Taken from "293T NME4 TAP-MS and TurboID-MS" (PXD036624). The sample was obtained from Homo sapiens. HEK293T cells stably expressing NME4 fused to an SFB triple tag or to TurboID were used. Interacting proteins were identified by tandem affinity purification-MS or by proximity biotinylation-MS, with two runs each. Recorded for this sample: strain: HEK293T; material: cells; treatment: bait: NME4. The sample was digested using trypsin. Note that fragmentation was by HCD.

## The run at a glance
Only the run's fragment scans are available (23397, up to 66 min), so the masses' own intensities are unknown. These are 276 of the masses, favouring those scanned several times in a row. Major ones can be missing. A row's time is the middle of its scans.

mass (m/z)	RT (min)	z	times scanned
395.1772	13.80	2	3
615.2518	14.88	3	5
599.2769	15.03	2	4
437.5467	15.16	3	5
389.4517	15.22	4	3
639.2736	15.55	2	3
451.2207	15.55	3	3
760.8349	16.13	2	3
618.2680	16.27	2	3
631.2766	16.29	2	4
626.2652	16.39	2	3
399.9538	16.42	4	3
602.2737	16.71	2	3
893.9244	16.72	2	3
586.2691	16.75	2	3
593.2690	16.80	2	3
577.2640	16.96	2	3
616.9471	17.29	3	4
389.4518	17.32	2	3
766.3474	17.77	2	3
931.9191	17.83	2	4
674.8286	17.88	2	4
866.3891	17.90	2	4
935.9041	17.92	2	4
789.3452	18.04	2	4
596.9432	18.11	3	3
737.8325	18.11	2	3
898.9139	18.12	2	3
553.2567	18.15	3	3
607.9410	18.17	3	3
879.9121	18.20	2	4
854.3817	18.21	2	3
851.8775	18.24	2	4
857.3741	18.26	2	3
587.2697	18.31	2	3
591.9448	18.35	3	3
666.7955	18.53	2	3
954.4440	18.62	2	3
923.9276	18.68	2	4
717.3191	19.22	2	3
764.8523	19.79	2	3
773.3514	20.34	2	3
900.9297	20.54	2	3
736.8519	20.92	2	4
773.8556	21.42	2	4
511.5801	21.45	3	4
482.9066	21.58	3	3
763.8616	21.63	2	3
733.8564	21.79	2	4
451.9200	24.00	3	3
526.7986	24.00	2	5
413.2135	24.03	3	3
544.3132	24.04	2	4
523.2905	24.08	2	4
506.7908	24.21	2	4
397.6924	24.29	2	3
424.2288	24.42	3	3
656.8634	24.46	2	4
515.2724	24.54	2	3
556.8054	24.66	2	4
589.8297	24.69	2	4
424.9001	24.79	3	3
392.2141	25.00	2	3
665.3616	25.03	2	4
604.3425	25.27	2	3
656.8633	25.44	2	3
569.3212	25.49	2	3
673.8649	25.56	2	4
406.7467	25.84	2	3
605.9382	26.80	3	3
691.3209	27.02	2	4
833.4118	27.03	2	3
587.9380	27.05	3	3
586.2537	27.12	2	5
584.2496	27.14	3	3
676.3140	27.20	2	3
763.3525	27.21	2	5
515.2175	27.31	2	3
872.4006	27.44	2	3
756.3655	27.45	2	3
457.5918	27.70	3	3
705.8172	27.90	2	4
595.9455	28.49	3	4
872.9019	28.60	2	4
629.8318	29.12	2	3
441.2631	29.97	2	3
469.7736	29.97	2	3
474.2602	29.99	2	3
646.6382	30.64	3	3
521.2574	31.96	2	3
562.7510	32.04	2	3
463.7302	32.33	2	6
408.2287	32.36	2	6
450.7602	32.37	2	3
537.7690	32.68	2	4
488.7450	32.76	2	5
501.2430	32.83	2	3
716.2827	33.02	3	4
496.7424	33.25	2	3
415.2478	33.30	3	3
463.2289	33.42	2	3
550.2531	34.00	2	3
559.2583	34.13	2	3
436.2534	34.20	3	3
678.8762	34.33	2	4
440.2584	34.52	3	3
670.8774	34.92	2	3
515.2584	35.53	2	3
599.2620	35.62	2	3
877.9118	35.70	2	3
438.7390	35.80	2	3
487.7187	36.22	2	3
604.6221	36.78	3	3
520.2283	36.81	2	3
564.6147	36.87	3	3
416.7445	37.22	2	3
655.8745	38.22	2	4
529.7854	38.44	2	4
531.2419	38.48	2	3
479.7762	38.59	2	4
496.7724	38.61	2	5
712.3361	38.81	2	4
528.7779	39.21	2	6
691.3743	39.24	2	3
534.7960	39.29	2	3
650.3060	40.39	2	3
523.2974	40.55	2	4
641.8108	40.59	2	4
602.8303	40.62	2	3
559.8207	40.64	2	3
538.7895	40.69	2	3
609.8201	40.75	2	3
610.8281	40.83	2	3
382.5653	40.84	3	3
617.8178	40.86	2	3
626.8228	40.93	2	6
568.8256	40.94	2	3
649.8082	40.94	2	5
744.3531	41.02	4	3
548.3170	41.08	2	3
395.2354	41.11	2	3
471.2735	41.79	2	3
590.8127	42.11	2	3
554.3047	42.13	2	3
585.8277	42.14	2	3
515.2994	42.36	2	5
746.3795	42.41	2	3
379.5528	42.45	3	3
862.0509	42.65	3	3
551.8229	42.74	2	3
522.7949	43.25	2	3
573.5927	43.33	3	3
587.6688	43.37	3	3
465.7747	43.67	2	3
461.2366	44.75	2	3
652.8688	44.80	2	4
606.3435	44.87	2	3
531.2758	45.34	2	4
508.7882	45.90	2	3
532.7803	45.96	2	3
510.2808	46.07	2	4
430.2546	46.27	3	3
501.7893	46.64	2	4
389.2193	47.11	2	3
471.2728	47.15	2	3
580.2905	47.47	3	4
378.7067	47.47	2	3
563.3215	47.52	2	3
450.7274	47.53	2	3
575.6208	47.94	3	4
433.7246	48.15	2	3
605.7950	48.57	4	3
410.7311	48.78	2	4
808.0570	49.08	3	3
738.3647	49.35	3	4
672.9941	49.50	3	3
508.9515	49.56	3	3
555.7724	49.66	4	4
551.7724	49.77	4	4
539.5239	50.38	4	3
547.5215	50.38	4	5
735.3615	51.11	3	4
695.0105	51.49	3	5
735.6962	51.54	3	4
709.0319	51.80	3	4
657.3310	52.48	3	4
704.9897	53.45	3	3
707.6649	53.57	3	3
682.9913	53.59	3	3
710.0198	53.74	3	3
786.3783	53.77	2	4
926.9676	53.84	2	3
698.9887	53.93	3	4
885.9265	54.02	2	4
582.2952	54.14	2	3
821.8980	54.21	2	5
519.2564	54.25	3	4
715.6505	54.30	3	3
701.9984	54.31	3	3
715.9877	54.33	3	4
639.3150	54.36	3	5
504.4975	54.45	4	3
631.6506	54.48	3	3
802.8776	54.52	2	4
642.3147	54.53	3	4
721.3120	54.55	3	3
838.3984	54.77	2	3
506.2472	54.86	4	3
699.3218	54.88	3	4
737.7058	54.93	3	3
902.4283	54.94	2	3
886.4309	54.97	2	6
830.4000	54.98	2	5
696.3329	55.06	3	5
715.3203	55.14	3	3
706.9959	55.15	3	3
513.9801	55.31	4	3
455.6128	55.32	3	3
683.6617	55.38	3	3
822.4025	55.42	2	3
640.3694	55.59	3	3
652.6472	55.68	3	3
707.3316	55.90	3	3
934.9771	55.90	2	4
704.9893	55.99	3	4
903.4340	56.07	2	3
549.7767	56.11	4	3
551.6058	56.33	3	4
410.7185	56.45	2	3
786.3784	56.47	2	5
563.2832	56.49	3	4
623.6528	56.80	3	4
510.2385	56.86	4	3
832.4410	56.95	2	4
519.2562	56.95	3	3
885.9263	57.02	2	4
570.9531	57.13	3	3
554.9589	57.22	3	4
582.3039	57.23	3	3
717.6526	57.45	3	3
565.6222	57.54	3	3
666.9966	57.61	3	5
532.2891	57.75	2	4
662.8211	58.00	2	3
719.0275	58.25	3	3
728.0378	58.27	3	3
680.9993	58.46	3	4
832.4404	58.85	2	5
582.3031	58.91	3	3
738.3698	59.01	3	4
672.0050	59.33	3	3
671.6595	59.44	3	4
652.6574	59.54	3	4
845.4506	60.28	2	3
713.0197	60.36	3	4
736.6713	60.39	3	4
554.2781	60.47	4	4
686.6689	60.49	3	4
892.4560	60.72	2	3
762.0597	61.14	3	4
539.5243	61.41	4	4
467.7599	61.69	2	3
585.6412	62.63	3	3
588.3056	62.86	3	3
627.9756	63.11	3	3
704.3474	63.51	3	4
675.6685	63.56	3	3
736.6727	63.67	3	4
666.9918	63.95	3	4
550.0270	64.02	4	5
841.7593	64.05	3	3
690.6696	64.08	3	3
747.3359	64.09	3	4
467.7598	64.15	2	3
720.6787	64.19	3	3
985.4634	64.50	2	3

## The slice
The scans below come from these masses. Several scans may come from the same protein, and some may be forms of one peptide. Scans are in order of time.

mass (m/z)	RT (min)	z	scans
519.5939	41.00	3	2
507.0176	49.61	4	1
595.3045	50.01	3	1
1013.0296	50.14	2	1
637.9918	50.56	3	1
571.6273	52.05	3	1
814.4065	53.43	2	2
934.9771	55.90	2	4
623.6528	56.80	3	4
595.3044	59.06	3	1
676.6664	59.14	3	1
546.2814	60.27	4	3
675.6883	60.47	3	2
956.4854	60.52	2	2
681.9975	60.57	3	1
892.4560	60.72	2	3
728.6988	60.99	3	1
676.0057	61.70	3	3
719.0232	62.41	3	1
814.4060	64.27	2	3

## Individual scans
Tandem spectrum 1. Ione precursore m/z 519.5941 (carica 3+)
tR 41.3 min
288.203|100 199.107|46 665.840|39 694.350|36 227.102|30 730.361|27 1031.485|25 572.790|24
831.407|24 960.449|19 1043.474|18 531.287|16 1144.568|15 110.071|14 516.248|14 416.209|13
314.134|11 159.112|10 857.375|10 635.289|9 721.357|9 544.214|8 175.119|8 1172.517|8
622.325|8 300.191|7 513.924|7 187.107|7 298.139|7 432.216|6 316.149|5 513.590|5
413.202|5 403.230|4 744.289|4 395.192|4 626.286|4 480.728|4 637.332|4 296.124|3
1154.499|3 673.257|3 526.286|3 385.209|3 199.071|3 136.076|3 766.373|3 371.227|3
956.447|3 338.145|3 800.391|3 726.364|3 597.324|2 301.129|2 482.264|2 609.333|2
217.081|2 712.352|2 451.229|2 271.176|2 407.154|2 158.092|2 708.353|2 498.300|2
Leading candidate: PESVLAEHYQDLR, probability 99%
Protein: Nucleoside diphosphate kinase, mitochondrial (NME4, O00746)
Annotation: immonium H = 110.07; immonium Y = 136.08; y1-NH3 = 158.09; SV-CO internal = 159.11; y1 = 175.12; SV internal = 187.11; ES-H2O internal = 199.07; a2 = 199.11; ES internal = 217.08; b2 = 227.10; y2-NH3 = 271.18; y2 = 288.20; b3-H2O = 296.12; ESV-H2O internal = 298.14; SVL internal = 300.19; HY internal = 301.13; b3 = 314.13; ESV internal = 316.15; AEH internal = 338.15; SVLA internal = 371.23; a4 = 385.21; b4-H2O = 395.19; y3 = 403.23; YQD internal = 407.15; b4 = 413.20; y6^2 = 416.21; b8^2 = 432.22; LAEH internal = 451.23; y7^2 = 480.73; precursor-H2O^3 = 513.59; precursor-H2O^3 isotope = 513.92; y8^2 = 516.25; b5 = 526.29; y4 = 531.29; HYQD internal = 544.21; y9^2 = 572.79; b6 = 597.32; y10^2 = 622.33; b11-H2O^2 = 626.29; b11^2 = 635.29; y11^2 = 665.84; y5 = 694.35; b7-H2O = 708.35; y12-H2O^2 = 721.36; b7 = 726.36; y12^2 = 730.36; y6 = 831.41; y7 = 960.45; y8 = 1031.49; y9 = 1144.57

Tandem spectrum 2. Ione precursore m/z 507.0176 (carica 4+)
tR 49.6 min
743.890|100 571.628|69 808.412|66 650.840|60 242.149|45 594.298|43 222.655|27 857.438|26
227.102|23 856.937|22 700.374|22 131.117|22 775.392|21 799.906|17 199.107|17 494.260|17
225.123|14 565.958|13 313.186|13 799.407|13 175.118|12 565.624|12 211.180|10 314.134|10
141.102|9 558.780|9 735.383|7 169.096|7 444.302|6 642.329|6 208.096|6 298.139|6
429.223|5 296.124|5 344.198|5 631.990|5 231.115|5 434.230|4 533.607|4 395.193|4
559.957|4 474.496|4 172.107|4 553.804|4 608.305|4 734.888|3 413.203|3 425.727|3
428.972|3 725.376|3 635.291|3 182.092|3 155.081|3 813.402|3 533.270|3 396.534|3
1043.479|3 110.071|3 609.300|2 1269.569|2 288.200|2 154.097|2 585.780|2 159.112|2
Leading candidate: LQAPESVLAEHYQDLRR, probability 99%
Protein: Nucleoside diphosphate kinase, mitochondrial (NME4, O00746)
Annotation: immonium H = 110.07; AP-CO internal = 141.10; AP internal = 169.10; y1 = 175.12; PE-CO internal = 199.11; y3^2 = 222.66; b2-NH3 = 225.12; PE internal = 227.10; b2 = 242.15; PES-H2O internal = 296.12; APE internal = 298.14; b3 = 313.19; PES internal = 314.13; y5^2 = 344.20; y9^3 = 396.53; PESV internal = 413.20; y6^2 = 425.73; y14^4 = 428.97; y14^4 isotope = 429.22; y10^3 = 434.23; y3 = 444.30; y7^2 = 494.26; y8^2 = 558.78; y14^3 = 571.63; y9-NH3^2 = 585.78; y9^2 = 594.30; b6-H2O = 608.31; y10-NH3^2 = 642.33; y10^2 = 650.84; y11^2 = 700.37; b7 = 725.38; y12-H2O^2 = 734.89; y12-NH3^2 = 735.38; y12^2 = 743.89; y13-H2O^2 = 799.41; y13-NH3^2 = 799.91; y13^2 = 808.41; y14^2 = 856.94; y14^2 isotope = 857.44

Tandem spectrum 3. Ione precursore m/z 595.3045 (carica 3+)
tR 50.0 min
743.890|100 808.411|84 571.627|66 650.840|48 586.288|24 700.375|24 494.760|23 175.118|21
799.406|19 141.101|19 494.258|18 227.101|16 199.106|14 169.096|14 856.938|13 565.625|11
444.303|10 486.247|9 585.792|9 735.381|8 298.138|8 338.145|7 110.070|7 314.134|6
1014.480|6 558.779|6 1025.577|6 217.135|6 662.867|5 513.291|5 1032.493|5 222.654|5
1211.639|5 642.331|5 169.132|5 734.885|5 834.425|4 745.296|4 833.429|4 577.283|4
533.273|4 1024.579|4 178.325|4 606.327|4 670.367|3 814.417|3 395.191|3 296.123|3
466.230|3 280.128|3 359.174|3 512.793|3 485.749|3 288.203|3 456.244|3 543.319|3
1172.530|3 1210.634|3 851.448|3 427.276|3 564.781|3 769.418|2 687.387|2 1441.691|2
Against scan 2, the neutral mass is about 241.15 Da lighter. Recurring here: scan 2's y7^2, y8^2, y10^2, y11^2, y12^2, y13^2, y14^2 and y14^3.
Leading candidate: APESVLAEHYQDLRR, probability 99%
Protein: Nucleoside diphosphate kinase, mitochondrial (NME4, O00746)
Annotation: immonium H = 110.07; a2 = 141.10; b2 = 169.10; y1 = 175.12; PE-CO internal = 199.11; y3^2 = 222.65; PE internal = 227.10; b3-H2O = 280.13; PES-H2O internal = 296.12; b3 = 298.14; PES internal = 314.13; AEH internal = 338.15; y3-NH3 = 427.28; y3 = 444.30; b5-H2O = 466.23; y7-NH3^2 = 485.75; y7^2 = 494.26; y8^2 = 558.78; y14^3 = 571.63; y10-NH3^2 = 642.33; y10^2 = 650.84; y5-NH3 = 670.37; y5 = 687.39; y11^2 = 700.38; y12-H2O^2 = 734.89; y12-NH3^2 = 735.38; y12^2 = 743.89; y13-H2O^2 = 799.41; y13^2 = 808.41; y6-NH3 = 833.43; y14^2 = 856.94

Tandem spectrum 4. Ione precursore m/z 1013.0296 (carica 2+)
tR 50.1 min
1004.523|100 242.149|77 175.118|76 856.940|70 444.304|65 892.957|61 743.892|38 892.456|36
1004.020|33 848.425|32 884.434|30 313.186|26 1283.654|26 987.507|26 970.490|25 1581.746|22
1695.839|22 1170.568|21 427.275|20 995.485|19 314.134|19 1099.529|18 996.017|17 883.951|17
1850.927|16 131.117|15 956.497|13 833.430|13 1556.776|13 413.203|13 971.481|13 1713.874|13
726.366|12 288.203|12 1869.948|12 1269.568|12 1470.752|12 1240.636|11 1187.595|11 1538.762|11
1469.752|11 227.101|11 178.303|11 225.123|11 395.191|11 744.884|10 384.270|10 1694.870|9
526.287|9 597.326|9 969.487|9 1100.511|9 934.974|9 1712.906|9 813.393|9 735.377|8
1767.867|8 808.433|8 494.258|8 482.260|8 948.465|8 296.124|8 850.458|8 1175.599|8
The same neutral mass as scan 2, in a different charge state. Shared peaks include scan 2's b2, b3, y1, y3, y12^2 and y14^2.
Leading candidate: LQAPESVLAEHYQDLRR, probability 99%
Protein: Nucleoside diphosphate kinase, mitochondrial (NME4, O00746)
Annotation: y1 = 175.12; b2-NH3 = 225.12; PE internal = 227.10; b2 = 242.15; PES-H2O internal = 296.12; b3 = 313.19; PES internal = 314.13; PESV internal = 413.20; y3-NH3 = 427.28; y3 = 444.30; PESVL internal = 526.29; PESVLA internal = 597.33; y12-NH3^2 = 735.38; y12^2 = 743.89; y6-NH3 = 833.43; y14-NH3^2 = 848.43; y6 = 850.46; y14^2 = 856.94; y15-NH3^2 = 883.95; y15^2 = 892.46; y15^2 isotope = 892.96; y16^2 = 956.50; y7-H2O = 969.49; y7-NH3 = 970.49; y7 = 987.51; precursor-H2O^2 = 1004.02; precursor-NH3^2 = 1004.52; y8-NH3 = 1099.53; y9-NH3 = 1170.57; b11 = 1175.60; y9 = 1187.60; y10-NH3 = 1283.65; y12-NH3 = 1469.75; y12-NH3 isotope = 1470.75; b14 = 1581.75; b15 = 1694.87; y14-NH3 = 1695.84; b16 = 1850.93

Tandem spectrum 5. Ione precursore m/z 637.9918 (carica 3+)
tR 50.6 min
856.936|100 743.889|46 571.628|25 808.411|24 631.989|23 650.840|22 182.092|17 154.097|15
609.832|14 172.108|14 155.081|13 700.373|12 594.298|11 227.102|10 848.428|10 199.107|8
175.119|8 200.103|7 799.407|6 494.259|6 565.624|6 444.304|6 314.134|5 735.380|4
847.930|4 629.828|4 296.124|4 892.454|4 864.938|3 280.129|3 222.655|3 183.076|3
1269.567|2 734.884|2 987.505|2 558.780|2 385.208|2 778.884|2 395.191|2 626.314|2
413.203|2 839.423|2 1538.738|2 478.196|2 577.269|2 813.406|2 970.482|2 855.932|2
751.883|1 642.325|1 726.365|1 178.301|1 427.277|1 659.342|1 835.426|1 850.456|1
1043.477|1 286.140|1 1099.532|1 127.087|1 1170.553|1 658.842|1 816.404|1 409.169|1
Relative to scan 2, this peptide measures about 113.09 Da lighter. Recurring here: scan 2's y8^2, y9^2, y10^2, y11^2, y12^2, y13^2, y14^2 and y14^3. Shifted by that mass: that scan's b3 to 200.10 (b2 here).
Leading candidate: QAPESVLAEHYQDLRR, probability 99%
Protein: Nucleoside diphosphate kinase, mitochondrial (NME4, O00746)
Annotation: a2 = 172.11; y1 = 175.12; b2-H2O = 182.09; b2-NH3 = 183.08; PE-CO internal = 199.11; b2 = 200.10; y3^2 = 222.66; PE internal = 227.10; b3-NH3 = 280.13; PES-H2O internal = 296.12; PES internal = 314.13; b4-NH3 = 409.17; PESV internal = 413.20; y3-NH3 = 427.28; y3 = 444.30; y7^2 = 494.26; y8^2 = 558.78; y14^3 = 571.63; y9^2 = 594.30; precursor-H2O^3 = 631.99; y10-NH3^2 = 642.33; y10^2 = 650.84; y11^2 = 700.37; y12-H2O^2 = 734.88; y12-NH3^2 = 735.38; y12^2 = 743.89; y13-H2O^2 = 799.41; y13^2 = 808.41; y14-H2O^2 = 847.93; y14-NH3^2 = 848.43; y6 = 850.46; y14^2 = 856.94; y15^2 = 892.45; y7-NH3 = 970.48; y7 = 987.51; y8-NH3 = 1099.53; y9-NH3 = 1170.55

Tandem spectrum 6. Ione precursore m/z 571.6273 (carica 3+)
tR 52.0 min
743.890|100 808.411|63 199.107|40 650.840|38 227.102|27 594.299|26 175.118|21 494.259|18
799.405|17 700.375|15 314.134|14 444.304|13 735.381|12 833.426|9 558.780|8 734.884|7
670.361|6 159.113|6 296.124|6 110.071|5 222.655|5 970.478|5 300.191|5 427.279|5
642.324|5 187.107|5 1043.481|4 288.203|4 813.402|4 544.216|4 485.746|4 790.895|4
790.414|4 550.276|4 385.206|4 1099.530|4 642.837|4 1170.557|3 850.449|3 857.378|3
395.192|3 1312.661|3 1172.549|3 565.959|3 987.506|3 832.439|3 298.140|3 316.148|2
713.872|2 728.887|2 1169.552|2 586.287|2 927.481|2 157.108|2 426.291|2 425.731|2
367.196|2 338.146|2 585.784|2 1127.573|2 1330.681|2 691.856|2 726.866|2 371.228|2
Compared with scan 3, the neutral mass is about 71.03 Da lighter. The peaks in common include that scan's y3, y3^2, y7^2, y8^2, y10^2, y11^2, y12^2 and y13^2. Shifted by that mass: that scan's b3 to 227.10 (b2 here).
Leading candidate: PESVLAEHYQDLRR, probability 99%
Protein: Nucleoside diphosphate kinase, mitochondrial (NME4, O00746)
Annotation: immonium H = 110.07; y1-H2O = 157.11; SV-CO internal = 159.11; y1 = 175.12; SV internal = 187.11; a2 = 199.11; y3^2 = 222.66; b2 = 227.10; b3-H2O = 296.12; ESV-H2O internal = 298.14; SVL internal = 300.19; b3 = 314.13; ESV internal = 316.15; AEH internal = 338.15; SVLA internal = 371.23; b4-H2O = 395.19; y6^2 = 425.73; y3-H2O = 426.29; y3-NH3 = 427.28; y3 = 444.30; y7-NH3^2 = 485.75; y7^2 = 494.26; HYQD internal = 544.22; y8^2 = 558.78; y9-NH3^2 = 585.78; y9-NH3^2 isotope = 586.29; y9^2 = 594.30; y10-NH3^2 = 642.32; y10^2 = 650.84; y5-NH3 = 670.36; y11-NH3^2 = 691.86; y11^2 = 700.38; y12-H2O^2 = 734.88; y12-NH3^2 = 735.38; y12^2 = 743.89; y13-H2O^2 = 799.41; y13^2 = 808.41; y6-H2O = 832.44; y6-NH3 = 833.43; y6 = 850.45; y7-NH3 = 970.48; y7 = 987.51; y8-NH3 = 1099.53; y9-NH3 = 1170.56

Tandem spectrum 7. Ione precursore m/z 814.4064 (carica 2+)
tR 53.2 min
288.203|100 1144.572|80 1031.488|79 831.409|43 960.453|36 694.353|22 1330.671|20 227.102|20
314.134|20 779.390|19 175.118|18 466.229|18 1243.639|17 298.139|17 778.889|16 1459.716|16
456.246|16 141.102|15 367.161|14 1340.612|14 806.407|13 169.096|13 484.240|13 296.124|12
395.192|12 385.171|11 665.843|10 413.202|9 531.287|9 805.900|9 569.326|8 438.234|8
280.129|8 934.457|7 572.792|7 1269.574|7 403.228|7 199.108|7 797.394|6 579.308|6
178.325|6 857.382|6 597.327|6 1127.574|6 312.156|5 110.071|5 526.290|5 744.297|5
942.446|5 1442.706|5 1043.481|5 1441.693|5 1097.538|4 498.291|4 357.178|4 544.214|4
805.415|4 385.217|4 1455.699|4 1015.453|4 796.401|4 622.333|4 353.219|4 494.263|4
Relative to scan 1, this peptide measures about 71.04 Da heavier. The peaks in common include that scan's y4, y5, y6, y7, y8, y9, y9^2 and y11^2. Moved by the same mass: that scan's b2 to 298.14 (b3 here), b3 to 385.17 (b4 here), b4 to 484.24 (b5 here), b5 to 597.33 (b6 here), b7 to 797.39 (b8 here).
Leading candidate: APESVLAEHYQDLR, probability 99%
Protein: Nucleoside diphosphate kinase, mitochondrial (NME4, O00746)
Annotation: immonium H = 110.07; a2 = 141.10; b2 = 169.10; y1 = 175.12; PE-CO internal = 199.11; PE internal = 227.10; b3-H2O = 280.13; y2 = 288.20; PES-H2O internal = 296.12; b3 = 298.14; PES internal = 314.13; a4 = 357.18; b4-H2O = 367.16; b4 = 385.17; y3-H2O = 385.22; y3 = 403.23; PESV internal = 413.20; a5 = 456.25; b5-H2O = 466.23; b5 = 484.24; PESVL internal = 526.29; y4 = 531.29; HYQD internal = 544.21; a6 = 569.33; y9^2 = 572.79; b6-H2O = 579.31; b6 = 597.33; y11^2 = 665.84; y5 = 694.35; y13^2 = 778.89; b8-H2O = 779.39; b8 = 797.39; precursor-NH3^2 = 805.90; precursor-NH3^2 isotope = 806.41; y6 = 831.41; b9 = 934.46; y7-H2O = 942.45; y7 = 960.45; y8 = 1031.49; b10 = 1097.54; y9 = 1144.57; y10 = 1243.64; y11 = 1330.67; b12 = 1340.61; y12-H2O = 1441.69; y12-H2O isotope = 1442.71; y12 = 1459.72

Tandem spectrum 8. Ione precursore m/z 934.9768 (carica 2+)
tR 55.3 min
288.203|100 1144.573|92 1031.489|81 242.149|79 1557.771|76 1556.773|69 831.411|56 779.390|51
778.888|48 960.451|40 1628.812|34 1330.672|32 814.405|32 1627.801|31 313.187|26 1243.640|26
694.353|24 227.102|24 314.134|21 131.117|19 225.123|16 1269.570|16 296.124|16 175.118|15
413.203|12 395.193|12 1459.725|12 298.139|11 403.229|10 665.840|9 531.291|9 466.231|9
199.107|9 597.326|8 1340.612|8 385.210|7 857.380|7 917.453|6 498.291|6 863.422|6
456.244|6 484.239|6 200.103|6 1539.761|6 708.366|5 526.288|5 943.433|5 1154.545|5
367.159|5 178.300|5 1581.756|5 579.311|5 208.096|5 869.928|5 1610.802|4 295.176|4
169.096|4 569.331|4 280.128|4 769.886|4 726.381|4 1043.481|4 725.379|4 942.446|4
Compared with scan 2, the neutral mass is about 156.10 Da lighter. Recurring here: that scan's b2, b3, b7 and y1. Shifted by that mass, divided by the ion's charge: that scan's y3 to 288.20 (y2 here), y12^2 to 665.84 (y11^2 here), y14^2 to 778.89 (y13^2 here).
Leading candidate: LQAPESVLAEHYQDLR, probability 99%
Protein: Nucleoside diphosphate kinase, mitochondrial (NME4, O00746)
Annotation: AP internal = 169.10; y1 = 175.12; PE-CO internal = 199.11; QA internal = 200.10; b2-NH3 = 225.12; PE internal = 227.10; b2 = 242.15; APE-H2O internal = 280.13; y2 = 288.20; b3-H2O = 295.18; PES-H2O internal = 296.12; APE internal = 298.14; b3 = 313.19; PES internal = 314.13; y3 = 403.23; PESV internal = 413.20; PESVL internal = 526.29; y4 = 531.29; PESVLA internal = 597.33; y11^2 = 665.84; y5 = 694.35; b7 = 725.38; y13-H2O^2 = 769.89; y13^2 = 778.89; y13^2 isotope = 779.39; y14^2 = 814.41; y6 = 831.41; y15-NH3^2 = 869.93; y7-H2O = 942.45; y7-NH3 = 943.43; y7 = 960.45; y8 = 1031.49; y9 = 1144.57; y10 = 1243.64; y11 = 1330.67; y12 = 1459.73; y13 = 1556.77; y13 isotope = 1557.77; b14 = 1581.76; y14 = 1627.80; y14 isotope = 1628.81

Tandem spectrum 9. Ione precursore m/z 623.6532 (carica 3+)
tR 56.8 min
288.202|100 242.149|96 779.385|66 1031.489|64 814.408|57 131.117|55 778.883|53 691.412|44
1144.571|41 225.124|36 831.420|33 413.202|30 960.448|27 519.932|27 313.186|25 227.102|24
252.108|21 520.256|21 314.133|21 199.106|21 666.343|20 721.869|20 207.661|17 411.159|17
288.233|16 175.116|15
The same neutral mass as scan 8, at another charge. Recurring here: that scan's b3, y1, y2, y7, y8, y9, y13^2 and y14^2.
Leading candidate: LQAPESVLAEHYQDLR, probability 99%
Protein: Nucleoside diphosphate kinase, mitochondrial (NME4, O00746)
Annotation: y1 = 175.12; PE-CO internal = 199.11; b2-NH3 = 225.12; PE internal = 227.10; b2 = 242.15; y2 = 288.20; b3 = 313.19; PES internal = 314.13; PESV internal = 413.20; y13^2 = 778.88; y13^2 isotope = 779.39; y14^2 = 814.41; y7 = 960.45; y8 = 1031.49; y9 = 1144.57

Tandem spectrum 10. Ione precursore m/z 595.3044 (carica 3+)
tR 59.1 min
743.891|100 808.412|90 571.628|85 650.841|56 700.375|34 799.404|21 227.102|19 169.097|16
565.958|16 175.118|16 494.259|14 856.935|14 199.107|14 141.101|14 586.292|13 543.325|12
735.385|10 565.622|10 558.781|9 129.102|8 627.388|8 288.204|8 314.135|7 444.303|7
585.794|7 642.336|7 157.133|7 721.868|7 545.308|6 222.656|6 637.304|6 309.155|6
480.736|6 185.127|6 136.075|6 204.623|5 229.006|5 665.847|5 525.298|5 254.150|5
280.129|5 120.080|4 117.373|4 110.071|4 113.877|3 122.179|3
Same precursor as scan 3, but 9 min later. Recurring here: that scan's y7^2, y8^2, y10^2, y11^2, y12^2, y13^2, y14^2 and y14^3.
Leading candidate: APESVLAEHYQDLRR, probability 99%
Protein: Nucleoside diphosphate kinase, mitochondrial (NME4, O00746)
Annotation: immonium H = 110.07; immonium Y = 136.08; a2 = 141.10; LA-CO internal = 157.13; b2 = 169.10; y1 = 175.12; LA internal = 185.13; PE-CO internal = 199.11; y3^2 = 222.66; PE internal = 227.10; b3-H2O = 280.13; PES internal = 314.14; y3 = 444.30; y7^2 = 494.26; y8^2 = 558.78; y14^3 = 571.63; y10^2 = 650.84; y11^2 = 700.38; y12-NH3^2 = 735.39; y12^2 = 743.89; y13-H2O^2 = 799.40; y13^2 = 808.41; y14^2 = 856.94

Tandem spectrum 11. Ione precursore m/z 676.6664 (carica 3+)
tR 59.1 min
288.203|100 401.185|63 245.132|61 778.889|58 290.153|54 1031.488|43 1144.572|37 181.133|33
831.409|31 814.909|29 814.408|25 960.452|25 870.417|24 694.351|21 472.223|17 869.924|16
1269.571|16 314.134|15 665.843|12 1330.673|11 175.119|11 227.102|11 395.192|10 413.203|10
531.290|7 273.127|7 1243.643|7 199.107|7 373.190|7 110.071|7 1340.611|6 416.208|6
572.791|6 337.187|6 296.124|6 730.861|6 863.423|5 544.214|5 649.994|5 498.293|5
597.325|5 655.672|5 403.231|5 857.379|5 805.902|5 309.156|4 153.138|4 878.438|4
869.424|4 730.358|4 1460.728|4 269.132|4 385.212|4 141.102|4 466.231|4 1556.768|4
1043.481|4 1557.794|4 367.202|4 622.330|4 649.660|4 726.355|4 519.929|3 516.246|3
Relative to scan 8, the neutral mass is about 159.04 Da heavier. Shared peaks include scan 8's y8, y9, y10, y11, y11^2, y13, y13^2 and y14^2. Shifted by that mass: scan 8's b2 to 401.19 (b3 here), b3 to 472.22 (b4 here).
Leading candidate: [Formyl]-MLQAPESVLAEHYQDLR, probability 85%; else none of these, probability 15%
Protein: Nucleoside diphosphate kinase, mitochondrial (NME4, O00746)
Annotation: immonium H = 110.07; y1 = 175.12; PE-CO internal = 199.11; PE internal = 227.10; a2 = 245.13; b2 = 273.13; y2 = 288.20; PES-H2O internal = 296.12; PES internal = 314.13; a3 = 373.19; b3 = 401.19; y3 = 403.23; PESV internal = 413.20; y6^2 = 416.21; b4 = 472.22; y8^2 = 516.25; y4 = 531.29; HYQD internal = 544.21; y9^2 = 572.79; PESVLA internal = 597.33; y10^2 = 622.33; y11^2 = 665.84; y5 = 694.35; y12^2 = 730.36; y12^2 isotope = 730.86; y13^2 = 778.89; y14^2 = 814.41; y14^2 isotope = 814.91; y6 = 831.41; y15-H2O^2 = 869.42; y15-NH3^2 = 869.92; y15^2 = 878.44; y7 = 960.45; y8 = 1031.49; y9 = 1144.57; y10 = 1243.64; y11 = 1330.67; y13 = 1556.77

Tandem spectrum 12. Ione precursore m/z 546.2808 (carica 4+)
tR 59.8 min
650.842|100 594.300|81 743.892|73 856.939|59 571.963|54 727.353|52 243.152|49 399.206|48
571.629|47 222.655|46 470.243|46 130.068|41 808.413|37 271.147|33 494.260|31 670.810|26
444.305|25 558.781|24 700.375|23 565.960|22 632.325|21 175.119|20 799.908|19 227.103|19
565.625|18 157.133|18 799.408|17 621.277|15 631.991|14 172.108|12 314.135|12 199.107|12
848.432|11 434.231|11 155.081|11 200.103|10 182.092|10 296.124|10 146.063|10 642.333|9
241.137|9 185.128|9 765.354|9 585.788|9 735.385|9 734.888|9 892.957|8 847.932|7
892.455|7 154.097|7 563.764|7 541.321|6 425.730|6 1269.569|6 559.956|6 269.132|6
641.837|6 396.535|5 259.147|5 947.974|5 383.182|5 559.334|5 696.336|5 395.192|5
Against scan 4, this peptide measures about 157.05 Da heavier. Recurring here: that scan's y1, y3, y12^2, y14^2 and y15^2. Moved by the same mass: scan 4's b2 to 399.21 (b3 here), b3 to 470.24 (b4 here).
Leading candidate: [Delta:H(2)C(2)]-MLQAPESVLAEHYQDLRR, probability 80%; else none of these, probability 20%
Protein: Nucleoside diphosphate kinase, mitochondrial (NME4, O00746), if the peptide is right
Annotation: a1 = 130.07; LA-CO internal = 157.13; QA-CO internal = 172.11; y1 = 175.12; LA internal = 185.13; PE-CO internal = 199.11; QA internal = 200.10; y3^2 = 222.66; PE internal = 227.10; a2 = 243.15; b2 = 271.15; PES-H2O internal = 296.12; PES internal = 314.14; y9^3 = 396.54; b3 = 399.21; y6^2 = 425.73; y10^3 = 434.23; y3 = 444.31; b4 = 470.24; y7^2 = 494.26; y4-H2O = 541.32; y8^2 = 558.78; y4 = 559.33; y14^3 = 571.63; y14^3 isotope = 571.96; y9-NH3^2 = 585.79; y9^2 = 594.30; y10-H2O^2 = 641.84; y10-NH3^2 = 642.33; y10^2 = 650.84; b6 = 696.34; y11^2 = 700.38; y12-H2O^2 = 734.89; y12-NH3^2 = 735.39; y12^2 = 743.89; b7-H2O = 765.35; y13-H2O^2 = 799.41; y13-NH3^2 = 799.91; y13^2 = 808.41; y14-H2O^2 = 847.93; y14-NH3^2 = 848.43; y14^2 = 856.94; y15^2 = 892.46; y15^2 isotope = 892.96; y16-NH3^2 = 947.97

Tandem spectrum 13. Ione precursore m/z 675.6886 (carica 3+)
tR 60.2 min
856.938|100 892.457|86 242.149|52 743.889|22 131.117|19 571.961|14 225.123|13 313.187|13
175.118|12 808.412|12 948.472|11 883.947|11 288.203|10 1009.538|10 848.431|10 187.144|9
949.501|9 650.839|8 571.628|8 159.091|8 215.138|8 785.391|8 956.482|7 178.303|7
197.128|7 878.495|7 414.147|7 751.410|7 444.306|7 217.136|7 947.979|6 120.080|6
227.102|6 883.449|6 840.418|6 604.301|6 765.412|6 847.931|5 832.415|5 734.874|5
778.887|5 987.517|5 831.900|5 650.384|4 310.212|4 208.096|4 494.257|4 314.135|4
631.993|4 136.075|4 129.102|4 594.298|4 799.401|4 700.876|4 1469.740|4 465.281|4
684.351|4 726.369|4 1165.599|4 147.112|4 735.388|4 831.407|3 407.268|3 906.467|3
Same neutral mass as scan 4, in a different charge state, but 10 min later. The peaks in common include that scan's b3, y1, y3, y7, y12^2, y14^2, y15^2 and y16^2.
Leading candidate: LQAPESVLAEHYQDLRR, probability 99%
Protein: Nucleoside diphosphate kinase, mitochondrial (NME4, O00746)
Annotation: immonium Y = 136.08; y1 = 175.12; b2-NH3 = 225.12; PE internal = 227.10; b2 = 242.15; b3 = 313.19; PES internal = 314.14; y3 = 444.31; y7^2 = 494.26; y14^3 = 571.63; y14^3 isotope = 571.96; y9^2 = 594.30; y10^2 = 650.84; y12^2 = 743.89; y13-H2O^2 = 799.40; y13^2 = 808.41; b15^2 = 847.93; y14-NH3^2 = 848.43; y14^2 = 856.94; y15-H2O^2 = 883.45; y15-NH3^2 = 883.95; y15^2 = 892.46; y16-NH3^2 = 947.98; y16-NH3^2 isotope = 948.47; y16^2 = 956.48; y7 = 987.52; y12-NH3 = 1469.74

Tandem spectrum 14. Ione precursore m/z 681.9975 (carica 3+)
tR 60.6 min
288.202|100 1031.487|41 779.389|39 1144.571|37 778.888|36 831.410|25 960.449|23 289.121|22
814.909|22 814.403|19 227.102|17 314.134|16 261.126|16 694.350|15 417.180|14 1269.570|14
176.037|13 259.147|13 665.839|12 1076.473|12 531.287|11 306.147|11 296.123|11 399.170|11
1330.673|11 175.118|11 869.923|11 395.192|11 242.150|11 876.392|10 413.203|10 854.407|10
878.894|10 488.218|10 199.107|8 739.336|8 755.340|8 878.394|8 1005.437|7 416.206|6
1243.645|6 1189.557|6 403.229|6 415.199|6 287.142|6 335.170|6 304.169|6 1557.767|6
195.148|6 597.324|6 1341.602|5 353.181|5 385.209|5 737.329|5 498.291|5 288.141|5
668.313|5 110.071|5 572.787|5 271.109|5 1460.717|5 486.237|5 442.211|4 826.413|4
Relative to scan 11, this peptide measures about 15.99 Da heavier. Recurring here: that scan's y8, y9, y9^2, y10, y11, y11^2, y13^2 and y14^2. Shifted by that mass: scan 11's b2 to 289.12, b3 to 417.18, b4 to 488.22.
Leading candidate: [Formyl]-M[Oxidation]LQAPESVLAEHYQDLR, probability 90%
Protein: Nucleoside diphosphate kinase, mitochondrial (NME4, O00746)
Annotation: immonium H = 110.07; y1 = 175.12; b1 = 176.04; PE-CO internal = 199.11; PE internal = 227.10; LQ internal = 242.15; a2 = 261.13; b2-H2O = 271.11; y2 = 288.20; b2 = 289.12; PES-H2O internal = 296.12; PES internal = 314.13; b3-CH4SO = 353.18; b3-H2O = 399.17; y3 = 403.23; PESV internal = 413.20; y6^2 = 416.21; b3 = 417.18; b4 = 488.22; y4 = 531.29; y9^2 = 572.79; PESVLA internal = 597.32; y11^2 = 665.84; y5 = 694.35; y13^2 = 778.89; y13^2 isotope = 779.39; y14^2 = 814.40; y14^2 isotope = 814.91; y6 = 831.41; y15-NH3^2 = 869.92; b15^2 = 878.89; y7 = 960.45; y8 = 1031.49; y9 = 1144.57; y10 = 1243.65; y11 = 1330.67

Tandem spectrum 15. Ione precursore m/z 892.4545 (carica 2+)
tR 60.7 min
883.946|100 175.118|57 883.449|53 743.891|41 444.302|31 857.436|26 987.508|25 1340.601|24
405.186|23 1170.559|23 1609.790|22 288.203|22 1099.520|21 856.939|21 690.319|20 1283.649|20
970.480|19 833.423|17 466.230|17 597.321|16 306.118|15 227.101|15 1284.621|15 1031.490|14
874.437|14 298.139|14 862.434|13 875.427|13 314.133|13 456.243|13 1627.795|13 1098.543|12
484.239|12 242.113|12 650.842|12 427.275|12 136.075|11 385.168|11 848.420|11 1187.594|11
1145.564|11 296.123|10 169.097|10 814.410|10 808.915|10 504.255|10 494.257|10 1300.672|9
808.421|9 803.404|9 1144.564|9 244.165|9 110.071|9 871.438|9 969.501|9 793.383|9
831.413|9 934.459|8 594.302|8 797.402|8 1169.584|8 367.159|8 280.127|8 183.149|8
The same neutral mass as scan 3, at another charge, but 11 min later. Recurring here: scan 3's b3, y1, y3, y7^2, y10^2, y12^2, y13^2 and y14^2.
Leading candidate: APESVLAEHYQDLRR, probability 99%
Protein: Nucleoside diphosphate kinase, mitochondrial (NME4, O00746)
Annotation: immonium H = 110.07; immonium Y = 136.08; b2 = 169.10; y1 = 175.12; PE internal = 227.10; b3-H2O = 280.13; PES-H2O internal = 296.12; b3 = 298.14; PES internal = 314.13; b4-H2O = 367.16; b4 = 385.17; y3-NH3 = 427.28; y3 = 444.30; a5 = 456.24; b5-H2O = 466.23; b5 = 484.24; y7^2 = 494.26; y9^2 = 594.30; b6 = 597.32; y10^2 = 650.84; y12^2 = 743.89; b8 = 797.40; y13^2 = 808.42; y13^2 isotope = 808.92; y6-NH3 = 833.42; y14-NH3^2 = 848.42; y14^2 = 856.94; y14^2 isotope = 857.44; precursor-H2O^2 = 883.45; precursor-NH3^2 = 883.95; b9 = 934.46; y7-H2O = 969.50; y7-NH3 = 970.48; y7 = 987.51; y8-H2O = 1098.54; y8-NH3 = 1099.52; y9-H2O = 1169.58; y9-NH3 = 1170.56; y9 = 1187.59; y10-NH3 = 1283.65; y10 = 1300.67; b12 = 1340.60; b14 = 1609.79

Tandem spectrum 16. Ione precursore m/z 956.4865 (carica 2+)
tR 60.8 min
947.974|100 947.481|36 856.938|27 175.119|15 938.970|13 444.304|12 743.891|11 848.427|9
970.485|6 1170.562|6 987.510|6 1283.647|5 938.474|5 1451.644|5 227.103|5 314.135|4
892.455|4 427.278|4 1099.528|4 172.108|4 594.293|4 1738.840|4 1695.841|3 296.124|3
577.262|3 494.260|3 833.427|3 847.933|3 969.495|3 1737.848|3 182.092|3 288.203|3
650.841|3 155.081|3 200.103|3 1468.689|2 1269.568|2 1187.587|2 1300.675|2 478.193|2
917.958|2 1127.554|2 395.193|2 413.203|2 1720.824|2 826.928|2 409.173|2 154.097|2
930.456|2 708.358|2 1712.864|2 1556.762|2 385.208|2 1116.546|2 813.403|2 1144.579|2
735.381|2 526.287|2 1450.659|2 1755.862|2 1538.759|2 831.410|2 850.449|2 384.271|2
The same neutral mass as scan 5, at another charge, but 10 min later. The peaks in common include scan 5's y3, y6, y7, y9^2, y10^2, y12^2, y14^2 and y15^2.
Leading candidate: QAPESVLAEHYQDLRR, probability 99%
Protein: Nucleoside diphosphate kinase, mitochondrial (NME4, O00746)
Annotation: a2 = 172.11; y1 = 175.12; b2-H2O = 182.09; b2 = 200.10; PE internal = 227.10; PES-H2O internal = 296.12; PES internal = 314.14; b4-NH3 = 409.17; PESV internal = 413.20; y3-NH3 = 427.28; y3 = 444.30; PESVL internal = 526.29; y9^2 = 594.29; y10^2 = 650.84; b7-NH3 = 708.36; y12-NH3^2 = 735.38; y12^2 = 743.89; y6-NH3 = 833.43; y14-H2O^2 = 847.93; y14-NH3^2 = 848.43; y6 = 850.45; y14^2 = 856.94; y15^2 = 892.46; precursor-H2O^2 = 947.48; precursor-NH3^2 = 947.97; y7-H2O = 969.50; y7-NH3 = 970.49; y7 = 987.51; y8-NH3 = 1099.53; y8 = 1116.55; y9-NH3 = 1170.56; y9 = 1187.59; y10-NH3 = 1283.65; y10 = 1300.68; b13-H2O = 1450.66; b13-NH3 = 1451.64; y14-NH3 = 1695.84; y14 = 1712.86; b15-NH3 = 1720.82; b15 = 1737.85; b15 isotope = 1738.84

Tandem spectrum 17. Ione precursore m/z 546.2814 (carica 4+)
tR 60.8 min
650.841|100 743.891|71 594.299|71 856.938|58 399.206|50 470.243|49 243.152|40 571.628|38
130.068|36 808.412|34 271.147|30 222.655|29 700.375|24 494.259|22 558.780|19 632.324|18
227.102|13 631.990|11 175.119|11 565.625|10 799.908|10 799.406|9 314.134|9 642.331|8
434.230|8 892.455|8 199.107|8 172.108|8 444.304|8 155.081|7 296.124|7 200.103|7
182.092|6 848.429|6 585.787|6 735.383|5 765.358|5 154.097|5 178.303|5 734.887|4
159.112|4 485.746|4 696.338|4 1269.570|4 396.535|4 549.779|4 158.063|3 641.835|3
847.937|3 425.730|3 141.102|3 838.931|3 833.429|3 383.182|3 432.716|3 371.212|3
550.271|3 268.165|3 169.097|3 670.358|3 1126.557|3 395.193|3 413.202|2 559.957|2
Relative to scan 4, this peptide measures about 157.05 Da heavier. The peaks in common include scan 4's y1, y3, y12^2, y14^2 and y15^2. Shifted by that mass: that scan's b2 to 399.21 (b3 here), b3 to 470.24 (b4 here).
Leading candidate: [Delta:H(2)C(2)]-MLQAPESVLAEHYQDLRR, probability 90%
Protein: Nucleoside diphosphate kinase, mitochondrial (NME4, O00746)
Annotation: a1 = 130.07; AP-CO internal = 141.10; b1 = 158.06; AP internal = 169.10; QA-CO internal = 172.11; y1 = 175.12; PE-CO internal = 199.11; QA internal = 200.10; y3^2 = 222.66; PE internal = 227.10; a2 = 243.15; b2 = 271.15; PES-H2O internal = 296.12; PES internal = 314.13; a3 = 371.21; y9^3 = 396.54; b3 = 399.21; PESV internal = 413.20; y6^2 = 425.73; y10^3 = 434.23; y3 = 444.30; b4 = 470.24; y7-NH3^2 = 485.75; y7^2 = 494.26; y8-H2O^2 = 549.78; b5-NH3 = 550.27; y8^2 = 558.78; y14^3 = 571.63; y9-NH3^2 = 585.79; y9^2 = 594.30; y10-H2O^2 = 641.84; y10-NH3^2 = 642.33; y10^2 = 650.84; y5-NH3 = 670.36; b6 = 696.34; y11^2 = 700.38; y12-H2O^2 = 734.89; y12-NH3^2 = 735.38; y12^2 = 743.89; b7-H2O = 765.36; y13-H2O^2 = 799.41; y13-H2O^2 isotope = 799.91; y13^2 = 808.41; y6-NH3 = 833.43; y14-H2O^2 = 847.94; y14-NH3^2 = 848.43; y14^2 = 856.94; y15^2 = 892.46

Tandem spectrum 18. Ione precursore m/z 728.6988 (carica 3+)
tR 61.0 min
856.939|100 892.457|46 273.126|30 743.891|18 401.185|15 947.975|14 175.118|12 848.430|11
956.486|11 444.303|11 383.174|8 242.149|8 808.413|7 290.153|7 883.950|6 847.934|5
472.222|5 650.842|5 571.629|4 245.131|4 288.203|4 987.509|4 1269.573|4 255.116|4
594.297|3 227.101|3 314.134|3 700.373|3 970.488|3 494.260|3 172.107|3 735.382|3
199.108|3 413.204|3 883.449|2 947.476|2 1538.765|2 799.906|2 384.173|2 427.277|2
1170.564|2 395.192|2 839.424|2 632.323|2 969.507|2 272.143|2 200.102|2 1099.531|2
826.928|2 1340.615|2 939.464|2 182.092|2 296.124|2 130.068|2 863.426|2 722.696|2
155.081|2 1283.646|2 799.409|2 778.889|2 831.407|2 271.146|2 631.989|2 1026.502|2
Against scan 11, the neutral mass is about 156.10 Da heavier. Shared peaks include that scan's b2, b3, b4 and y1. Moved by the same mass, divided by the ion's charge: scan 11's y2 to 444.30 (y3 here), y6 to 987.51 (y7 here), y6^2 to 494.26 (y7^2 here), y8^2 to 594.30 (y9^2 here), y9^2 to 650.84 (y10^2 here).
Leading candidate: [Formyl]-MLQAPESVLAEHYQDLRR, probability 85%; else none of these, probability 15%
Protein: Nucleoside diphosphate kinase, mitochondrial (NME4, O00746)
Annotation: QA-CO internal = 172.11; y1 = 175.12; PE-CO internal = 199.11; QA internal = 200.10; PE internal = 227.10; LQ internal = 242.15; a2 = 245.13; b2-H2O = 255.12; b2 = 273.13; PES-H2O internal = 296.12; PES internal = 314.13; b3-H2O = 383.17; b3 = 401.19; PESV internal = 413.20; y3-NH3 = 427.28; y3 = 444.30; b4 = 472.22; y7^2 = 494.26; y9^2 = 594.30; y10^2 = 650.84; y11^2 = 700.37; precursor-H2O^3 = 722.70; y12-NH3^2 = 735.38; y12^2 = 743.89; y13-H2O^2 = 799.41; y13-NH3^2 = 799.91; y13^2 = 808.41; y14-H2O^2 = 847.93; y14-NH3^2 = 848.43; y14^2 = 856.94; y15-H2O^2 = 883.45; y15-NH3^2 = 883.95; y15^2 = 892.46; y16-H2O^2 = 947.48; y16-NH3^2 = 947.98; y16^2 = 956.49; y7-H2O = 969.51; y7-NH3 = 970.49; y7 = 987.51; y8-NH3 = 1099.53; y9-NH3 = 1170.56; y10-NH3 = 1283.65

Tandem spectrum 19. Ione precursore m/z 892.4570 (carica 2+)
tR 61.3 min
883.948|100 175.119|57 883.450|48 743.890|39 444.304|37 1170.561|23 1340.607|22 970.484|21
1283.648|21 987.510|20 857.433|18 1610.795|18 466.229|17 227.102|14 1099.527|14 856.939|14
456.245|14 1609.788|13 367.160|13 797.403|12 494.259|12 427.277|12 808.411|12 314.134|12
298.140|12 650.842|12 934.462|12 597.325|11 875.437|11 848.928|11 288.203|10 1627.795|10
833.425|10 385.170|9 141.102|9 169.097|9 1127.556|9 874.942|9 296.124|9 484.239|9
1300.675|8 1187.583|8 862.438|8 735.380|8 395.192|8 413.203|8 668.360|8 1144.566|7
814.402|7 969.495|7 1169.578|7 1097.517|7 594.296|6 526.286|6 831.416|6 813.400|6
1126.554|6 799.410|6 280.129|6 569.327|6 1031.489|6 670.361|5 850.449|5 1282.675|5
The same precursor as scan 15. The peaks in common include scan 15's y7^2, y9, y9^2, y10, y10^2, y12^2, y13^2 and y14^2.
Leading candidate: APESVLAEHYQDLRR, probability 99%
Protein: Nucleoside diphosphate kinase, mitochondrial (NME4, O00746)
Annotation: a2 = 141.10; b2 = 169.10; y1 = 175.12; PE internal = 227.10; b3-H2O = 280.13; PES-H2O internal = 296.12; b3 = 298.14; PES internal = 314.13; b4-H2O = 367.16; b4 = 385.17; PESV internal = 413.20; y3-NH3 = 427.28; y3 = 444.30; a5 = 456.25; b5-H2O = 466.23; b5 = 484.24; y7^2 = 494.26; PESVL internal = 526.29; a6 = 569.33; y9^2 = 594.30; b6 = 597.33; y10^2 = 650.84; b7 = 668.36; y5-NH3 = 670.36; y12-NH3^2 = 735.38; y12^2 = 743.89; b8 = 797.40; y13-H2O^2 = 799.41; y13^2 = 808.41; y6-NH3 = 833.43; y6 = 850.45; y14^2 = 856.94; y14^2 isotope = 857.43; precursor-H2O^2 = 883.45; precursor-NH3^2 = 883.95; b9 = 934.46; y7-H2O = 969.50; y7-NH3 = 970.48; y7 = 987.51; b10 = 1097.52; y8-NH3 = 1099.53; y9-H2O = 1169.58; y9-NH3 = 1170.56; y9 = 1187.58; y10-NH3 = 1283.65; y10 = 1300.68; b12 = 1340.61; b14 = 1609.79; b14 isotope = 1610.80

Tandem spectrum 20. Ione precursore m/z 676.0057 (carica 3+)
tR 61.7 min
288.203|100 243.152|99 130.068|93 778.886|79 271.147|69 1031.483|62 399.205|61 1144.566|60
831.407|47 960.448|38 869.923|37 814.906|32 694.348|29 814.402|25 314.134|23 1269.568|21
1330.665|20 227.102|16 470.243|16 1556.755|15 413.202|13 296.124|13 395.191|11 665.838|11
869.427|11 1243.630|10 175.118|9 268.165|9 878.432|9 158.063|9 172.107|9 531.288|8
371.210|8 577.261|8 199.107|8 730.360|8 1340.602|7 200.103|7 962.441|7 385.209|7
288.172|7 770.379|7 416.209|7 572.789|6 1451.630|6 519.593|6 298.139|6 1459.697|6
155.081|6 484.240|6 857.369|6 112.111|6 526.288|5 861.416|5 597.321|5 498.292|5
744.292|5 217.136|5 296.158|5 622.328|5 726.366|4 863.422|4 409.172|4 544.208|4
Relative to scan 17, the neutral mass is about 156.10 Da lighter. Shared peaks include scan 17's b1, b2, b3, b4 and y1. Shifted by that mass, divided by the ion's charge: scan 17's y3 to 288.20 (y2 here), y7^2 to 416.21 (y6^2 here), y10^2 to 572.79 (y9^2 here), y11^2 to 622.33 (y10^2 here), y12^2 to 665.84 (y11^2 here).
Leading candidate: [Delta:H(2)C(2)]-MLQAPESVLAEHYQDLR, probability 85%; else none of these, probability 15%
Protein: Nucleoside diphosphate kinase, mitochondrial (NME4, O00746)
Annotation: a1 = 130.07; b1 = 158.06; QA-CO internal = 172.11; y1 = 175.12; PE-CO internal = 199.11; QA internal = 200.10; PE internal = 227.10; a2 = 243.15; b2 = 271.15; y2 = 288.20; PES-H2O internal = 296.12; APE internal = 298.14; PES internal = 314.13; a3 = 371.21; b3 = 399.21; PESV internal = 413.20; y6^2 = 416.21; b4 = 470.24; PESVL internal = 526.29; y4 = 531.29; y9^2 = 572.79; PESVLA internal = 597.32; y10^2 = 622.33; y11^2 = 665.84; y5 = 694.35; y12^2 = 730.36; y13-NH3^2 = 770.38; y13^2 = 778.89; y14^2 = 814.40; y14^2 isotope = 814.91; y6 = 831.41; y15-H2O^2 = 869.43; y15^2 = 878.43; y7 = 960.45; y8 = 1031.48; y9 = 1144.57; y10 = 1243.63; y11 = 1330.67; y12 = 1459.70; y13 = 1556.76

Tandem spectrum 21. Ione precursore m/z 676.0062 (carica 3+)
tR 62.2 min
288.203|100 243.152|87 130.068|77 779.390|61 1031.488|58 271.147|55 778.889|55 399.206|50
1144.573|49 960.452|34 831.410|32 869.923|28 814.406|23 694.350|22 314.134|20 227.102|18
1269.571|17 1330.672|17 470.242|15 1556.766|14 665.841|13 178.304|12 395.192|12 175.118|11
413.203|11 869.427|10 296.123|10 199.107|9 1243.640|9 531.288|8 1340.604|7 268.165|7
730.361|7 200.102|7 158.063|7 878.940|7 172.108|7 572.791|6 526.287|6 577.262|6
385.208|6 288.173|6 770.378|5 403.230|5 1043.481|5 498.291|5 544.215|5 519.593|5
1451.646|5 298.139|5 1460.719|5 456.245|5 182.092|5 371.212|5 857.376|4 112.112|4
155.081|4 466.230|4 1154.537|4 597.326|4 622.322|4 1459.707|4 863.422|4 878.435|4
The same precursor as scan 20. Shared peaks include that scan's y11, y11^2, y12, y12^2, y13, y13^2, y14^2 and y15^2.
Leading candidate: [Delta:H(2)C(2)]-MLQAPESVLAEHYQDLR, probability 85%; else none of these, probability 15%
Protein: Nucleoside diphosphate kinase, mitochondrial (NME4, O00746)
Annotation: a1 = 130.07; b1 = 158.06; QA-CO internal = 172.11; y1 = 175.12; PE-CO internal = 199.11; QA internal = 200.10; PE internal = 227.10; a2 = 243.15; b2 = 271.15; y2 = 288.20; PES-H2O internal = 296.12; APE internal = 298.14; PES internal = 314.13; a3 = 371.21; b3 = 399.21; y3 = 403.23; PESV internal = 413.20; b4 = 470.24; PESVL internal = 526.29; y4 = 531.29; HYQD internal = 544.22; y9^2 = 572.79; PESVLA internal = 597.33; y10^2 = 622.32; y11^2 = 665.84; y5 = 694.35; y12^2 = 730.36; y13-NH3^2 = 770.38; y13^2 = 778.89; y13^2 isotope = 779.39; y14^2 = 814.41; y6 = 831.41; y15-H2O^2 = 869.43; y15^2 = 878.44; y15^2 isotope = 878.94; y7 = 960.45; y8 = 1031.49; y9 = 1144.57; y10 = 1243.64; y11 = 1330.67; y12 = 1459.71; y12 isotope = 1460.72; y13 = 1556.77

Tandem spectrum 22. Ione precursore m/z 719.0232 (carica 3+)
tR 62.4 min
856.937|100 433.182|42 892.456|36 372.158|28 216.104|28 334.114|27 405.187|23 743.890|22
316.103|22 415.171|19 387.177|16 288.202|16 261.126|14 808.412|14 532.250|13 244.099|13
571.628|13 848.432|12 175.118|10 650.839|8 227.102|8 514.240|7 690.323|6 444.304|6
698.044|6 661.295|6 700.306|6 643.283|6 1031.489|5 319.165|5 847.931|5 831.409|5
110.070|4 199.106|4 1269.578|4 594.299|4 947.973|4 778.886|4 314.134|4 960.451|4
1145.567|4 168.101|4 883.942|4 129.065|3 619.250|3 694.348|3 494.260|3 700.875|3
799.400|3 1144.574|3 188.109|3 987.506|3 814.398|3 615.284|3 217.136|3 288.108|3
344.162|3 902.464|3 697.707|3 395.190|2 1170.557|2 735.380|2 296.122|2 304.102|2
Against scan 17, this peptide measures about 27.05 Da lighter. Recurring here: scan 17's y3, y7^2, y9^2, y10^2, y12^2, y13^2, y14^2 and y15^2. Shifted by that mass: that scan's b3 to 372.16.
Leading candidate: M[Oxidation]LQ[Ammonia-loss]APESVLAEHYQDLRR, probability 75%; else none of these, probability 25%
Protein: Nucleoside diphosphate kinase, mitochondrial (NME4, O00746), if the peptide is right
Annotation: immonium H = 110.07; y1 = 175.12; PE-CO internal = 199.11; PE internal = 227.10; b2 = 261.13; PES-H2O internal = 296.12; PES internal = 314.13; a3 = 344.16; b3 = 372.16; y3 = 444.30; y7^2 = 494.26; y9^2 = 594.30; y10^2 = 650.84; y12-NH3^2 = 735.38; y12^2 = 743.89; y13-H2O^2 = 799.40; y13^2 = 808.41; y14-H2O^2 = 847.93; y14-NH3^2 = 848.43; y14^2 = 856.94; y15-NH3^2 = 883.94; y15^2 = 892.46; y16^2 = 947.97; y7 = 987.51; y9-NH3 = 1170.56

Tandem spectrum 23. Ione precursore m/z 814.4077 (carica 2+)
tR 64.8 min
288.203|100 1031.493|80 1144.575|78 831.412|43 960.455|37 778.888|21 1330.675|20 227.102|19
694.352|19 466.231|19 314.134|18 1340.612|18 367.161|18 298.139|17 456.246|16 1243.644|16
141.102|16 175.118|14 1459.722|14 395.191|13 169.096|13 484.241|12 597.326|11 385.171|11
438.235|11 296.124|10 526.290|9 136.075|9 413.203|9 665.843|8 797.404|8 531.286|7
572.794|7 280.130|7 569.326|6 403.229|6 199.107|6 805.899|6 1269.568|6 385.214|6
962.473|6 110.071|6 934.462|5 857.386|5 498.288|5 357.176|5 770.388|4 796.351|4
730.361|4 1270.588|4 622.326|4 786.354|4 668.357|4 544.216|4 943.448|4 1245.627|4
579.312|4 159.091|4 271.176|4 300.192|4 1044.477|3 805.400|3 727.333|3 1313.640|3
Same precursor as scan 7, but 12 min later. Shared peaks include that scan's y8, y9, y9^2, y10, y11, y11^2, y12 and y13^2.
Leading candidate: APESVLAEHYQDLR, probability 99%
Protein: Nucleoside diphosphate kinase, mitochondrial (NME4, O00746)
Annotation: immonium H = 110.07; immonium Y = 136.08; a2 = 141.10; b2 = 169.10; y1 = 175.12; PE-CO internal = 199.11; PE internal = 227.10; y2-NH3 = 271.18; b3-H2O = 280.13; y2 = 288.20; PES-H2O internal = 296.12; b3 = 298.14; SVL internal = 300.19; PES internal = 314.13; a4 = 357.18; b4-H2O = 367.16; b4 = 385.17; y3 = 403.23; PESV internal = 413.20; a5 = 456.25; b5-H2O = 466.23; b5 = 484.24; PESVL internal = 526.29; y4 = 531.29; HYQD internal = 544.22; a6 = 569.33; y9^2 = 572.79; b6-H2O = 579.31; b6 = 597.33; y10^2 = 622.33; y11^2 = 665.84; b7 = 668.36; y5 = 694.35; y12^2 = 730.36; y13^2 = 778.89; b8 = 797.40; precursor-H2O^2 = 805.40; precursor-NH3^2 = 805.90; y6 = 831.41; b9 = 934.46; y7 = 960.46; y8 = 1031.49; y9 = 1144.58; y10 = 1243.64; y11-NH3 = 1313.64; y11 = 1330.68; b12 = 1340.61; y12 = 1459.72

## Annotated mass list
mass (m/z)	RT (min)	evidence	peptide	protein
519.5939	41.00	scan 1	PESVLAEHYQDLR	NME4
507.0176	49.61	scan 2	LQAPESVLAEHYQDLRR	NME4
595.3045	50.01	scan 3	APESVLAEHYQDLRR	NME4
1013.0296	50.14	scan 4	LQAPESVLAEHYQDLRR	NME4
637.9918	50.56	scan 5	QAPESVLAEHYQDLRR	NME4
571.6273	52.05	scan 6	PESVLAEHYQDLRR	NME4
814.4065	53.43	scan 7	APESVLAEHYQDLR	NME4
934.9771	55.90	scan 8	LQAPESVLAEHYQDLR	NME4
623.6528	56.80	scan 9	LQAPESVLAEHYQDLR	NME4
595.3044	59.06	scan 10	APESVLAEHYQDLRR	NME4
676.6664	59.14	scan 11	[Formyl]-MLQAPESVLAEHYQDLR	NME4
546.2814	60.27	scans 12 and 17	[Delta:H(2)C(2)]-MLQAPESVLAEHYQDLRR	NME4
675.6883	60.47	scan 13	LQAPESVLAEHYQDLRR	NME4
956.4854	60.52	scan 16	QAPESVLAEHYQDLRR	NME4
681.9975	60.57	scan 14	[Formyl]-M[Oxidation]LQAPESVLAEHYQDLR	NME4
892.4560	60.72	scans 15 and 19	APESVLAEHYQDLRR	NME4
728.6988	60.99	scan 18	[Formyl]-MLQAPESVLAEHYQDLRR	NME4
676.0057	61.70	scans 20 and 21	[Delta:H(2)C(2)]-MLQAPESVLAEHYQDLR	NME4
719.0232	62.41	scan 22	M[Oxidation]LQ[Ammonia-loss]APESVLAEHYQDLRR (uncertain)	NME4, if the peptide is right
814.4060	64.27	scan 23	APESVLAEHYQDLR	NME4

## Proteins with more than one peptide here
- Scans 1, 2, 3, 4, 5, 6, 7, 8, 9, 10, 11, 13, 14, 15, 16, 17, 18, 19, 20, 21 and 23: 9 peptides of Nucleoside diphosphate kinase, mitochondrial (NME4, O00746). These scans cover residues 73-90 of its 187 residues. Scans 12 and 22 may belong here too.